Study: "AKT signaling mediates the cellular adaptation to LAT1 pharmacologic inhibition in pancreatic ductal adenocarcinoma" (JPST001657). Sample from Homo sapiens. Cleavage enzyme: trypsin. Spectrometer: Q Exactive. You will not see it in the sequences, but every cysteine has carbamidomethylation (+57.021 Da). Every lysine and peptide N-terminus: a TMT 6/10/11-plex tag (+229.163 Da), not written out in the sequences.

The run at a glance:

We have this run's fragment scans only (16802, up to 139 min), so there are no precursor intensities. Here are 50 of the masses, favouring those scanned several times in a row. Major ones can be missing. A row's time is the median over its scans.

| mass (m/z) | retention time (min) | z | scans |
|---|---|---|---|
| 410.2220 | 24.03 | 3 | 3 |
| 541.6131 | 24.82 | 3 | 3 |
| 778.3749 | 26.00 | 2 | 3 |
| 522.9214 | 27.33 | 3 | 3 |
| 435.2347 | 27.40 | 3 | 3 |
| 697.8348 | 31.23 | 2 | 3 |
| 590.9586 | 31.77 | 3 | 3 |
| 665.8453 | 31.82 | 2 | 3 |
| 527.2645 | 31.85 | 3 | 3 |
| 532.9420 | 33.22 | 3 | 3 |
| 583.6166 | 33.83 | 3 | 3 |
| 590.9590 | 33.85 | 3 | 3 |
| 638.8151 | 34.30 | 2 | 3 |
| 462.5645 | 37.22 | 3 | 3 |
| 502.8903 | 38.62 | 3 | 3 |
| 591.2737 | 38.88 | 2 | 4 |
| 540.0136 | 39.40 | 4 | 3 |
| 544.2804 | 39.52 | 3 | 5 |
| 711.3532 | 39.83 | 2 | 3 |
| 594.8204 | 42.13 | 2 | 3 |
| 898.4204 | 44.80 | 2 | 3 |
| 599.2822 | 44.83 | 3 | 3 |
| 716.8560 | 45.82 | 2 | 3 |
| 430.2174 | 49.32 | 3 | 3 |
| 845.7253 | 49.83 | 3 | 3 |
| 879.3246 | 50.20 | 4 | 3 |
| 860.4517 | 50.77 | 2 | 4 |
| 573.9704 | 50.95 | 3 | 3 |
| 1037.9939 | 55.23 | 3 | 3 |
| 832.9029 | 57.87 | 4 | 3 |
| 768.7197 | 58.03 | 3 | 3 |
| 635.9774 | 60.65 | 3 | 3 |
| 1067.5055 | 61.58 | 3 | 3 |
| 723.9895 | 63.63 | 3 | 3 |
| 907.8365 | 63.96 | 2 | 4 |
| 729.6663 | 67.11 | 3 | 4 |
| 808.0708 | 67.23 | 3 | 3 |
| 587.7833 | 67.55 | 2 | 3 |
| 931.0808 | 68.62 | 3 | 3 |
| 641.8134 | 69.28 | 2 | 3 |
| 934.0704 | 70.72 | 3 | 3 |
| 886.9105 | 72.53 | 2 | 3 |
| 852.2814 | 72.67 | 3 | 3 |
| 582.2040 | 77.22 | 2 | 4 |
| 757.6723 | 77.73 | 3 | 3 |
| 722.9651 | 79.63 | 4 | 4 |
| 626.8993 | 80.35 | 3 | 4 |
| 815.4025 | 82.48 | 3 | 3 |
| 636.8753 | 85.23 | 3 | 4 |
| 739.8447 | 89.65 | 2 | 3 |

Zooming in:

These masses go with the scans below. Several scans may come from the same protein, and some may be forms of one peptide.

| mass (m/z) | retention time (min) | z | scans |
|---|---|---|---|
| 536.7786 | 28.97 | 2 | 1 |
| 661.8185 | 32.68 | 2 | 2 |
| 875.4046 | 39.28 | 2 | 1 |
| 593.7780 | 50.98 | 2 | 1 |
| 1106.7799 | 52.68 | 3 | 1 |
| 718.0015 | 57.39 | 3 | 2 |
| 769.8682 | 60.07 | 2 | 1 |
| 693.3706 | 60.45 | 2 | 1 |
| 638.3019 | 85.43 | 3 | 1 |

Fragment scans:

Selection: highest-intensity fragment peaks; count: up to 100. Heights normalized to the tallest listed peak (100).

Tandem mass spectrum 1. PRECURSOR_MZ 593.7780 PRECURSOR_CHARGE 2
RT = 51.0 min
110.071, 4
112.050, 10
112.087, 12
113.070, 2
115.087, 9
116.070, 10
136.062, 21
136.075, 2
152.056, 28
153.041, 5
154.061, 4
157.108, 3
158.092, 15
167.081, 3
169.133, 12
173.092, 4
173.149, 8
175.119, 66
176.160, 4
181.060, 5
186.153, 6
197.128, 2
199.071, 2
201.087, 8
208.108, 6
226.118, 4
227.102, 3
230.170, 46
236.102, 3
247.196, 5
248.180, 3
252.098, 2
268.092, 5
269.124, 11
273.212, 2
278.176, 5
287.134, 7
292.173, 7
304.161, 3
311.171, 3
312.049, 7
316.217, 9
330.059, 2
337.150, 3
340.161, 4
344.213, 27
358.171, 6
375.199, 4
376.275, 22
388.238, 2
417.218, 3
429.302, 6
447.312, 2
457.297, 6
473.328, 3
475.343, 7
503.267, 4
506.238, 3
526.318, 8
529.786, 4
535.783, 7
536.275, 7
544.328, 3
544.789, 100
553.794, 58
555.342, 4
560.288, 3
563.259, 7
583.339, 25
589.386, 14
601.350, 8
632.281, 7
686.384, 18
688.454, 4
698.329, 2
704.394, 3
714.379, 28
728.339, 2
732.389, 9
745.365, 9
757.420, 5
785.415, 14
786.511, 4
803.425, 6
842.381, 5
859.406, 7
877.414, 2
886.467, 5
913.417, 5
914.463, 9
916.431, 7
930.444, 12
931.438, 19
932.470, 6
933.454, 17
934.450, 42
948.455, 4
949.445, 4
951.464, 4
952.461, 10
Fragment annotation: 175.119 -> y1, 304.161 -> y2, 375.199 -> y3, 506.238 -> y4, 563.259 -> y5, 344.213 -> b1, 457.297 -> b2, 157.108 -> y1-H2O, 158.092 -> y1-NH3, 287.134 -> y2-NH3, 358.171 -> y3-NH3, 632.281 -> y6-H3PO4, 745.365 -> y7-H3PO4, 526.318 -> b3-H3PO4, 583.339 -> b4-H3PO4, 714.379 -> b5-H3PO4, 785.415 -> b6-H3PO4, 914.463 -> b7-H3PO4, 316.217 -> a1, 429.302 -> a2, 544.789 -> parent-H3PO4²⁺, 112.087 -> Imm-R-NH3, 230.170 -> intact tag
Peptide: NLS(ph)GMAER
How sure: 99%
Protein: E3 ubiquitin-protein ligase makorin-2 (MKRN2, Q9H000)

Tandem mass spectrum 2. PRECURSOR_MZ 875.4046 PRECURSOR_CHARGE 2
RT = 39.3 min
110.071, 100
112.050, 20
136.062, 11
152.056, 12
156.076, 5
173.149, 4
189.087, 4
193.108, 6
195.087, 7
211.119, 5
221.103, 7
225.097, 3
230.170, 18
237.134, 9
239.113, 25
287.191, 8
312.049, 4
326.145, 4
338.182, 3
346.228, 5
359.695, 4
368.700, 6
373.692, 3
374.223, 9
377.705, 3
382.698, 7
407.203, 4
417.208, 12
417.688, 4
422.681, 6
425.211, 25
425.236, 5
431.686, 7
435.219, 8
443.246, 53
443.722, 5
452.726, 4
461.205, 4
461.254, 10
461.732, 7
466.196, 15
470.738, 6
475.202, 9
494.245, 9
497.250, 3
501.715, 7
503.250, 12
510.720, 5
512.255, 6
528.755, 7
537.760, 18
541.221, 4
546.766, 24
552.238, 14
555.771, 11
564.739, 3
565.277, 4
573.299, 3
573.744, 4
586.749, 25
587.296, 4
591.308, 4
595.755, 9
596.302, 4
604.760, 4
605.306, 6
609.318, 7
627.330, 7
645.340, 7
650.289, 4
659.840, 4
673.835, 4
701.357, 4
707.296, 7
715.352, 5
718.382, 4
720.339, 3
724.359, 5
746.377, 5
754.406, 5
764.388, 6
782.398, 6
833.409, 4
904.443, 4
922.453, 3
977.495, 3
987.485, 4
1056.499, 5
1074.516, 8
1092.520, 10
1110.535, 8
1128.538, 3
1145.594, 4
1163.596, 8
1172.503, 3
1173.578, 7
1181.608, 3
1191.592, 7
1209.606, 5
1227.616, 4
Fragment annotation: 287.191 -> b1, 374.223 -> b2, 461.254 -> b3, 645.340 -> b5, 782.398 -> b6, 475.202 -> b7²⁺, 510.720 -> b8²⁺, 604.760 -> b10²⁺, 425.211 -> y4-H2O, 443.246 -> b3-H2O, 627.330 -> b5-H2O, 764.388 -> b6-H2O, 466.196 -> b7-H2O²⁺, 922.453 -> b8-H3PO4, 461.732 -> b8-H3PO4²⁺, 501.715 -> b8-H2O²⁺, 512.255 -> b9-H3PO4²⁺, 552.238 -> b9-H2O²⁺, 1110.535 -> b10-H3PO4, 555.771 -> b10-H3PO4²⁺, 595.755 -> b10-H2O²⁺, 1209.606 -> b11-H3PO4, 605.306 -> b11-H3PO4²⁺, 673.835 -> b12-H3PO4²⁺, 724.359 -> b13-H3PO4²⁺, 346.228 -> a2, 754.406 -> a6, 189.087 -> internal-TS, 211.119 -> internal-HT-CO, 221.103 -> internal-HT-H2O, 225.097 -> internal-SH, 237.134 -> internal-VH, 239.113 -> internal-HT, 326.145 -> internal-HTS, 338.182 -> internal-VHT, 110.071 -> Imm-H, 230.170 -> intact tag
Peptide: GSSPSHS(ph)ATSVHTSV
How sure: 70%
Other possibilities: GSSPSHSAT(ph)SVHTSV, probability 10%; GSSPS(ph)HSATSVHTSV, probability 5%; GSSPSHSATS(ph)VHTSV, probability 5%
Protein: Phosphatidylinositol-3-phosphate phosphatase MTMR1 (MTMR1, Q13613)

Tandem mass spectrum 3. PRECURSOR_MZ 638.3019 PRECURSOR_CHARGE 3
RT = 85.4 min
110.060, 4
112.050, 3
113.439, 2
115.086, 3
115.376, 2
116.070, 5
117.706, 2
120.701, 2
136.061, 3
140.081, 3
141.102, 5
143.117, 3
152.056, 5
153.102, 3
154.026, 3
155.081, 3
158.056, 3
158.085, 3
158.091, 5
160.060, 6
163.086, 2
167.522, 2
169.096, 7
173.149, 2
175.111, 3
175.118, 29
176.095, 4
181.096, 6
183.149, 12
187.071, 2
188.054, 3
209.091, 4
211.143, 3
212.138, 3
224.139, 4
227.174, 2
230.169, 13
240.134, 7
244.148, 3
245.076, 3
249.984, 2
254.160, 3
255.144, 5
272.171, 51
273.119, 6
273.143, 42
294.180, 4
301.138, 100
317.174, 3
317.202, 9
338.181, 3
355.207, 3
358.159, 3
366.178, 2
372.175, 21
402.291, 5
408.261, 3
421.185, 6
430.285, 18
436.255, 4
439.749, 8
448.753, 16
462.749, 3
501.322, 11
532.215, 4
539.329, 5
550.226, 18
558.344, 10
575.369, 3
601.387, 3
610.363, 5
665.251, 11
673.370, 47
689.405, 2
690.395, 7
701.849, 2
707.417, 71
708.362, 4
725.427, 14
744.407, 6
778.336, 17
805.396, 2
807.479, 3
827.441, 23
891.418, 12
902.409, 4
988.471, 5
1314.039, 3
Fragment annotation: 175.118 -> y1, 421.185 -> y3, 550.226 -> y4, 665.251 -> y5, 778.336 -> y6, 891.418 -> y7, 988.471 -> y8, 317.202 -> b1, 430.285 -> b2, 501.322 -> b3, 558.344 -> b4, 673.370 -> b5, 744.407 -> b6, 158.091 -> y1-NH3, 273.119 -> y2-NH3, 532.215 -> y4-H2O, 827.441 -> b7-H3PO4, 402.291 -> a2, 358.159 -> internal-LDE, 230.169 -> intact tag
Peptide: SIAGDAT(ph)PLLDEMDR
How sure: 99%
Protein: Transcription elongation factor SPT6 (SUPT6H, Q7KZ85)

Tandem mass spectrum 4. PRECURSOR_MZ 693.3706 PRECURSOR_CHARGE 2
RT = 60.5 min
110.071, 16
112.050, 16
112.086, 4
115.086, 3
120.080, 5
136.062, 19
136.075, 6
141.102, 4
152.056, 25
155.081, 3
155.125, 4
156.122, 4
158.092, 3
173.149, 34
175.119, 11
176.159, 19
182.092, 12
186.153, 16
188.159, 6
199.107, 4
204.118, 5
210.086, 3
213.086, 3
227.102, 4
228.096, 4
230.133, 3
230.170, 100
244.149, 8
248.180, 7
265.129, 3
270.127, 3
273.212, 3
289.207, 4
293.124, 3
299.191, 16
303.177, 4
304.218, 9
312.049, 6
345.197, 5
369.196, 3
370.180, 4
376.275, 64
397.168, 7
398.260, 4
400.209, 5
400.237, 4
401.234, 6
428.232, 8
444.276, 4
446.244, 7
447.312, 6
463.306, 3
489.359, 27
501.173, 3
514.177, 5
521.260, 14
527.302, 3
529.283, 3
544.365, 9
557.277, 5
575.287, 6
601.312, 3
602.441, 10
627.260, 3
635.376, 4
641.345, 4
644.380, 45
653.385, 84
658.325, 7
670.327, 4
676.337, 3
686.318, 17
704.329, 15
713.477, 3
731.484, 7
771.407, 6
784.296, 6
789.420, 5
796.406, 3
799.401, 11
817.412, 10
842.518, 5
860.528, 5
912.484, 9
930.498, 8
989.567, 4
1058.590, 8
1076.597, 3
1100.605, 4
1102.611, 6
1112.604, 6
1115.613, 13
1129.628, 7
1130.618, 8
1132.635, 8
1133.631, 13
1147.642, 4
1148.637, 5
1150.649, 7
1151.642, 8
Fragment annotation: 376.275 -> y1, 489.359 -> y2, 602.441 -> y3, 731.484 -> y4, 860.528 -> y5, 989.567 -> y6, 397.168 -> b1, 784.296 -> b4, 713.477 -> y4-H2O, 842.518 -> y5-H2O, 428.232 -> b2-H3PO4, 557.277 -> b3-H3PO4, 686.318 -> b4-H3PO4, 799.401 -> b5-H3PO4, 912.484 -> b6-H3PO4, 627.260 -> a3, 644.380 -> parent-H3PO4²⁺, 230.170 -> intact tag
Peptide: S(ph)EEEIIK
How sure: 99%
Protein: Astrocytic phosphoprotein PEA-15 (PEA15, Q15121) (or a close relative)

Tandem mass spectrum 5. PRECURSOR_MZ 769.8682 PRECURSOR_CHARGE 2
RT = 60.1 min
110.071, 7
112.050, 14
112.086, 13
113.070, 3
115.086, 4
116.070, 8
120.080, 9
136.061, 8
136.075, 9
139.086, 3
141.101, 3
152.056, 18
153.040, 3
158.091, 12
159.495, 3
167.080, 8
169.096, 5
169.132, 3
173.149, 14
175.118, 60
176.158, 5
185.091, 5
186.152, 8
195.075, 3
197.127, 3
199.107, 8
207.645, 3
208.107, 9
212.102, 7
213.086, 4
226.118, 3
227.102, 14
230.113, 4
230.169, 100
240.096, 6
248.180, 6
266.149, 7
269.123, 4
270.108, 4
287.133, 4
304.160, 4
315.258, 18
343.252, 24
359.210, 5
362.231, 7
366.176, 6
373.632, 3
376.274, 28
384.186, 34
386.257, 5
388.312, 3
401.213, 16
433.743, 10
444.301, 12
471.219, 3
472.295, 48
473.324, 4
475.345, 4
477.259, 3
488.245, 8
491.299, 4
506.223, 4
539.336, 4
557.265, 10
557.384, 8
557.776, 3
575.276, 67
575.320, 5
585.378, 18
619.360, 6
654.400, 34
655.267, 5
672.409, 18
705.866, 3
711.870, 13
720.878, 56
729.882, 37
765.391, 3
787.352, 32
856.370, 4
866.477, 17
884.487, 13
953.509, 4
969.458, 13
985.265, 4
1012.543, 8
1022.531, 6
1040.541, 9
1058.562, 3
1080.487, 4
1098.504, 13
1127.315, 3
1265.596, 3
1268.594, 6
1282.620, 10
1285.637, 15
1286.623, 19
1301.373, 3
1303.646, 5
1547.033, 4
Fragment annotation: 175.118 -> y1, 304.160 -> y2, 401.213 -> y3, 488.245 -> y4, 575.276 -> y5, 787.352 -> y7, 343.252 -> b1, 472.295 -> b2, 585.378 -> b3, 158.091 -> y1-NH3, 287.133 -> y2-NH3, 384.186 -> y3-NH3, 471.219 -> y4-NH3, 557.265 -> y5-H2O, 856.370 -> y8-H3PO4, 969.458 -> y9-H3PO4, 1098.504 -> y10-H3PO4, 654.400 -> b4-H3PO4, 866.477 -> b6-H3PO4, 953.509 -> b7-H3PO4, 1040.541 -> b8-H3PO4, 315.258 -> a1, 444.301 -> a2, 557.384 -> a3, 720.878 -> parent-H3PO4²⁺, 167.080 -> internal-SP-H2O, 185.091 -> internal-SP, 199.107 -> internal-PE-CO, 213.086 -> internal-PD, 227.102 -> internal-PE, 112.086 -> Imm-R-NH3, 230.169 -> intact tag
Peptide: LEIS(ph)PDSSPER
How sure: 99%
Protein: Plakophilin-2 (PKP2, Q99959)

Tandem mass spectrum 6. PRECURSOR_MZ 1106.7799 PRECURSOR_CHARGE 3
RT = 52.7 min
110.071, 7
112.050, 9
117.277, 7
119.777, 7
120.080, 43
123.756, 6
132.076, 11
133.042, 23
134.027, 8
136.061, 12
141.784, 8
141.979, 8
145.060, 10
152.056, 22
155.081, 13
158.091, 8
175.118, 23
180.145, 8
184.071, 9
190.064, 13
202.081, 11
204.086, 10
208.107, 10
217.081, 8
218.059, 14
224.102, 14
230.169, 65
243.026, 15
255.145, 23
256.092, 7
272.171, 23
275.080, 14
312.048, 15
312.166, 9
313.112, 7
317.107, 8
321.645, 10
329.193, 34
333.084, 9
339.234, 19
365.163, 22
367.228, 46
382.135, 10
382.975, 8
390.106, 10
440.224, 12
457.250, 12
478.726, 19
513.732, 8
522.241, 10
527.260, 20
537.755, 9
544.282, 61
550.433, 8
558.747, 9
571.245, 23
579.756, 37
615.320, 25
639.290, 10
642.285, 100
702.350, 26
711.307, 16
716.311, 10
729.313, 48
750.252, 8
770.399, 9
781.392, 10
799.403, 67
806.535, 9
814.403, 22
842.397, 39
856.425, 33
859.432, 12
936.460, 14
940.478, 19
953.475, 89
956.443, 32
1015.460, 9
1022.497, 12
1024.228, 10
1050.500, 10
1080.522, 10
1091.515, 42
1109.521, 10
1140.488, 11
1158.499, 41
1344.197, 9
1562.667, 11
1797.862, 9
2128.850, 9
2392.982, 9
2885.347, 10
Fragment annotation: 175.118 -> y1, 272.171 -> y2, 329.193 -> y3, 457.250 -> y4, 544.282 -> y5, 615.320 -> y6, 702.350 -> y7, 799.403 -> y8, 856.425 -> y9, 953.475 -> y10, 367.228 -> b1, 527.260 -> b2, 642.285 -> b3, 321.645 -> b3²⁺, 729.313 -> b4, 365.163 -> b4²⁺, 842.397 -> b5, 956.443 -> b6, 478.726 -> b6²⁺, 522.241 -> b7²⁺, 1158.499 -> b8, 579.756 -> b8²⁺, 158.091 -> y1-NH3, 255.145 -> y2-NH3, 312.166 -> y3-NH3, 440.224 -> y4-NH3, 781.392 -> y8-H2O, 936.460 -> y10-NH3, 1022.497 -> y11-H3PO4, 1109.521 -> y12-H3PO4, 711.307 -> b4-H2O, 513.732 -> b7-NH3²⁺, 1140.488 -> b8-H2O, 571.245 -> b8-NH3²⁺, 716.311 -> b11-H2O²⁺, 339.234 -> a1, 814.403 -> a5, 145.060 -> internal-GS, 155.081 -> internal-PG, 184.071 -> internal-NS-H2O, 190.064 -> internal-GC-CO, 202.081 -> internal-NS, 217.081 -> internal-SE, 218.059 -> internal-GC, 275.080 -> internal-GGC, 317.107 -> internal-NSD, 333.084 -> internal-CGD, 390.106 -> internal-GCGD, 110.071 -> Imm-H, 120.080 -> Imm-F, 133.042 -> Imm-C(cam), 230.169 -> intact tag
Peptide: HCDSINSDFGSESGGCGDSS(ph)PGPSASQGPR
How sure: 85%
Other possibilities: HCDSINSDFGS(ph)ESGGCGDSSPGPSASQGPR, probability 10%
Protein: Serine/threonine-protein kinase Nek9 (NEK9, Q8TD19)

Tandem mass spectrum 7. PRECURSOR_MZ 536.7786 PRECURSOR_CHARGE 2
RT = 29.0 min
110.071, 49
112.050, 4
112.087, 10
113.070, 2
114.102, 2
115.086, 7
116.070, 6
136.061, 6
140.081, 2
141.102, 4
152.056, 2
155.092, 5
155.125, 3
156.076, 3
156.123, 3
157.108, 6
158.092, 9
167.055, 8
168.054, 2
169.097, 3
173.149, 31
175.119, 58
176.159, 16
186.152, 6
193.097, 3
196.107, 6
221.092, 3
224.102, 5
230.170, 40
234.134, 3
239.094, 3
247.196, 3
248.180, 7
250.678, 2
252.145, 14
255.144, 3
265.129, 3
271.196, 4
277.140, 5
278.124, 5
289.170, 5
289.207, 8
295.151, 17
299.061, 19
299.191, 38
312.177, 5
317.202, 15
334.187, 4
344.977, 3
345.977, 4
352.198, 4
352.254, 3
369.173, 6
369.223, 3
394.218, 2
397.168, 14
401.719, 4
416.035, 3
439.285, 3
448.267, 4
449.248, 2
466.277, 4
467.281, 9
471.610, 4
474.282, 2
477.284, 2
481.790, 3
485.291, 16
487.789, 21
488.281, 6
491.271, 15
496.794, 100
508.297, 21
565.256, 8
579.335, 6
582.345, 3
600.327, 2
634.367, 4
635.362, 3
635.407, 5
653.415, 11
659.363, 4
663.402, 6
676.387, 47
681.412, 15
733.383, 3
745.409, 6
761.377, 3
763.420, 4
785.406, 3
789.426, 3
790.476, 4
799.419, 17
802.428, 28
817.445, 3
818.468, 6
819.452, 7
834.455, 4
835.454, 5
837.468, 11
Fragment annotation: 175.119 -> y1, 312.177 -> y2, 508.297 -> y4, 579.335 -> y5, 676.387 -> y6, 397.168 -> b1, 565.256 -> b3, 761.377 -> b5, 157.108 -> y1-H2O, 158.092 -> y1-NH3, 295.151 -> y2-NH3, 394.218 -> y3-NH3, 491.271 -> y4-NH3, 659.363 -> y6-NH3, 467.281 -> b3-H3PO4, 663.402 -> b5-H3PO4, 369.173 -> a1, 733.383 -> a5, 487.789 -> parent-H3PO4²⁺, 334.187 -> internal-PVH, 110.071 -> Imm-H, 112.087 -> Imm-R-NH3, 230.170 -> intact tag
Peptide: S(ph)PAPVHR
How sure: 99%
Protein: Eukaryotic translation initiation factor 4E transporter (EIF4ENIF1, Q9NRA8)

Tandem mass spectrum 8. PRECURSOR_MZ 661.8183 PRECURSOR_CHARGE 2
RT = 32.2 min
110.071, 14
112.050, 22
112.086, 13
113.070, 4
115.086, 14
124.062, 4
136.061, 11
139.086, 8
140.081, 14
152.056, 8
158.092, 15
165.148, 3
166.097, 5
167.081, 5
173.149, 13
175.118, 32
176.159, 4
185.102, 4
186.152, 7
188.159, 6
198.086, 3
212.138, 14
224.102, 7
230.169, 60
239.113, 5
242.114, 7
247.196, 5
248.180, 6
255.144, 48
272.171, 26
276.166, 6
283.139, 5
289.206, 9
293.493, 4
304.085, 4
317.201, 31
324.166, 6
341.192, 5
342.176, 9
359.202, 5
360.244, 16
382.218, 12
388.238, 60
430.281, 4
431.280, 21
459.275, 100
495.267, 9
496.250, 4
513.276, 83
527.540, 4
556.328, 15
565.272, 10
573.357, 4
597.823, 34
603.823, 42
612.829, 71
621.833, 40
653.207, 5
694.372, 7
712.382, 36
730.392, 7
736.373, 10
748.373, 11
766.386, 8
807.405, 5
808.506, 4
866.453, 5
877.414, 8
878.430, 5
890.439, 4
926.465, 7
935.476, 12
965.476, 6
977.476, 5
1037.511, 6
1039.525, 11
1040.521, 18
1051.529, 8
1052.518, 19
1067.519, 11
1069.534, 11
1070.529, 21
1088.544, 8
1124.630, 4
Fragment annotation: 175.118 -> y1, 272.171 -> y2, 359.202 -> y3, 513.276 -> y5, 317.201 -> b1, 388.238 -> b2, 459.275 -> b3, 556.328 -> b4, 158.092 -> y1-NH3, 255.144 -> y2-NH3, 341.192 -> y3-H2O, 342.176 -> y3-NH3, 495.267 -> y5-H2O, 496.250 -> y5-NH3, 766.386 -> y8-H3PO4, 712.382 -> b6-H3PO4, 866.453 -> b8-H3PO4, 289.206 -> a1, 360.244 -> a2, 431.280 -> a3, 612.829 -> parent-H3PO4²⁺, 224.102 -> internal-PGS-H2O, 242.114 -> internal-PGS, 112.086 -> Imm-R-NH3, 230.169 -> intact tag
Peptide: SAAPSS(ph)PGSPR
How sure: 85%
Other possibilities: SAAPS(ph)SPGSPR, probability 15%
Protein: DNA replication factor Cdt1 (CDT1, Q9H211)

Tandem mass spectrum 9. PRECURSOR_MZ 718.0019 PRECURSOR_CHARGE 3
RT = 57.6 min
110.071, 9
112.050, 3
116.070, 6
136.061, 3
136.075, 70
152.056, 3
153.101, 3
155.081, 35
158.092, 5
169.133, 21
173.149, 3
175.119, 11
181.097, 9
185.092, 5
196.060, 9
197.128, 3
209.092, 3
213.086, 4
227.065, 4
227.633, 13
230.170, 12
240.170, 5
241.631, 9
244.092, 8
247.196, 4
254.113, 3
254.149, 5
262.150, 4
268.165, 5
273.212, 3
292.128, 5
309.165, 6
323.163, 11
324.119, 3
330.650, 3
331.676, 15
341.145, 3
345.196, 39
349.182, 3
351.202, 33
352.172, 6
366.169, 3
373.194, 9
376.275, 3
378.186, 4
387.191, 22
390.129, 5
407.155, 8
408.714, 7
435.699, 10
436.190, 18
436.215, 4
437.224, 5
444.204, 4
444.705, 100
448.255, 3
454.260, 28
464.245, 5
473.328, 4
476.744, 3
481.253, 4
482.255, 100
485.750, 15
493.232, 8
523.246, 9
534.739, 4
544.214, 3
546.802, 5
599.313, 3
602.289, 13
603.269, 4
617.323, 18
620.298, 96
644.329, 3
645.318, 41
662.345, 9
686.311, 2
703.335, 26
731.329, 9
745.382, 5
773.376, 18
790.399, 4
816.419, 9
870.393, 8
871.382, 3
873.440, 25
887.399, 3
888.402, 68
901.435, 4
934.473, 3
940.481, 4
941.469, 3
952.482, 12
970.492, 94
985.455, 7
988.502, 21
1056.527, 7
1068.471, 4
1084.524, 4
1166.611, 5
Fragment annotation: 175.119 -> y1, 262.150 -> y2, 349.182 -> y3, 436.215 -> y4, 523.246 -> y5, 620.298 -> y6, 1068.471 -> y10, 534.739 -> y10²⁺, 345.196 -> b1, 482.255 -> b2, 241.631 -> b2²⁺, 645.318 -> b3, 323.163 -> b3²⁺, 773.376 -> b4, 387.191 -> b4²⁺, 888.402 -> b5, 444.705 -> b5²⁺, 985.455 -> b6, 493.232 -> b6²⁺, 1084.524 -> b7, 158.092 -> y1-NH3, 602.289 -> y6-H2O, 603.269 -> y6-NH3, 703.335 -> y7-H3PO4, 352.172 -> y7-H3PO4²⁺, 816.419 -> y8-H3PO4, 408.714 -> y8-H3PO4²⁺, 873.440 -> y9-H3PO4, 437.224 -> y9-H3PO4²⁺, 970.492 -> y10-H3PO4, 485.750 -> y10-H3PO4²⁺, 1166.611 -> y12-H3PO4, 464.245 -> b2-H2O, 378.186 -> b4-H2O²⁺, 870.393 -> b5-H2O, 871.382 -> b5-NH3, 435.699 -> b5-H2O²⁺, 436.190 -> b5-NH3²⁺, 454.260 -> a2, 617.323 -> a3, 745.382 -> a4, 1056.527 -> a7, 155.081 -> internal-PG, 169.133 -> internal-PV-CO, 185.092 -> internal-PS, 197.128 -> internal-PV, 213.086 -> internal-DP, 244.092 -> internal-QD, 254.149 -> internal-VPG, 268.165 -> internal-PGI, 292.128 -> internal-YQ, 341.145 -> internal-QDP, 351.202 -> internal-PVPG, 407.155 -> internal-YQD, 544.214 -> internal-HYQD, 110.071 -> Imm-H, 136.075 -> Imm-Y, 230.170 -> intact tag
Peptide: DHYQDPVPGIT(ph)PSSSSR
How sure: 99%
Protein: Transcription elongation factor SPT6 (SUPT6H, Q7KZ85)

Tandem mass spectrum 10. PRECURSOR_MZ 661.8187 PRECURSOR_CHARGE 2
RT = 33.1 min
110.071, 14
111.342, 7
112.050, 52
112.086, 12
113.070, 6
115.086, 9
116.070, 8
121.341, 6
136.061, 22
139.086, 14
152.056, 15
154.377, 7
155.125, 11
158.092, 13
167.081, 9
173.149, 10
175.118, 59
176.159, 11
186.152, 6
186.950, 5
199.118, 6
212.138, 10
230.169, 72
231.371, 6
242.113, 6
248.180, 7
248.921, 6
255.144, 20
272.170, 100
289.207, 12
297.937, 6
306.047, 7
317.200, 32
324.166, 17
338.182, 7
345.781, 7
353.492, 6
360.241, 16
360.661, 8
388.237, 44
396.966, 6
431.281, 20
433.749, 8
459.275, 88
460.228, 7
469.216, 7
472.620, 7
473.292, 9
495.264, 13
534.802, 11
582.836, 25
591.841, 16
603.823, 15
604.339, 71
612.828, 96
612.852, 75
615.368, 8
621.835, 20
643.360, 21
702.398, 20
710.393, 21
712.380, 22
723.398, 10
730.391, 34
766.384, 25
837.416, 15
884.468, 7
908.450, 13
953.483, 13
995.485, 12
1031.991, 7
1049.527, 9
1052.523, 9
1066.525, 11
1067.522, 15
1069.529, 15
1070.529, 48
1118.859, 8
The same precursor as scan 8. A modification may sit on another residue here, which would move the fragments between the two sites. The peaks in common include that scan's b1, b2, b3, y1 and y2.
Fragment annotation: 175.118 -> y1, 272.170 -> y2, 317.200 -> b1, 388.237 -> b2, 459.275 -> b3, 643.360 -> b5, 730.391 -> b6, 884.468 -> b8, 158.092 -> y1-NH3, 255.144 -> y2-NH3, 495.264 -> y5-H3PO4, 766.384 -> y8-H3PO4, 837.416 -> y9-H3PO4, 908.450 -> y10-H3PO4, 712.380 -> b6-H2O, 953.483 -> b9-H3PO4, 289.207 -> a1, 360.241 -> a2, 431.281 -> a3, 615.368 -> a5, 702.398 -> a6, 612.828 -> parent-H3PO4²⁺, 242.113 -> internal-SPG, 112.086 -> Imm-R-NH3, 230.169 -> intact tag
Peptide: SAAPSSPGS(ph)PR
How sure: 99%
Protein: DNA replication factor Cdt1 (CDT1, Q9H211)

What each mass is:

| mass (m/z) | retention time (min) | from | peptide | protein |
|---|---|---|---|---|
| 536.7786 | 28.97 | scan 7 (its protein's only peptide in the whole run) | S(ph)PAPVHR | EIF4ENIF1 (rests on one peptide) |
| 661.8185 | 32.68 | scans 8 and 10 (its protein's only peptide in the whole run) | SAAPSSPGS(ph)PR | CDT1 (rests on one peptide) |
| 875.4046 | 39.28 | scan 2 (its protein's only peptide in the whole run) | GSSPSHS(ph)ATSVHTSV (site uncertain) | MTMR1 (rests on one peptide) |
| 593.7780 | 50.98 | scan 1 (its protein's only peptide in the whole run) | NLS(ph)GMAER | MKRN2 (rests on one peptide) |
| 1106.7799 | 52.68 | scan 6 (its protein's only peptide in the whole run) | HCDSINSDFGSESGGCGDSS(ph)PGPSASQGPR (site uncertain) | NEK9 (rests on one peptide) |
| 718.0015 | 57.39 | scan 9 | DHYQDPVPGIT(ph)PSSSSR | SUPT6H |
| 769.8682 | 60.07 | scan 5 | LEIS(ph)PDSSPER | PKP2 |
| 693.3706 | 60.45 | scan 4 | S(ph)EEEIIK | PEA15 (or a close relative) |
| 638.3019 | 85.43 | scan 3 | SIAGDAT(ph)PLLDEMDR | SUPT6H |

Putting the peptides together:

- Scans 3 and 9: 2 peptides of Transcription elongation factor SPT6 (SUPT6H, Q7KZ85). These scans cover residues 1513-1529 and 1712-1726 of its 1726 residues.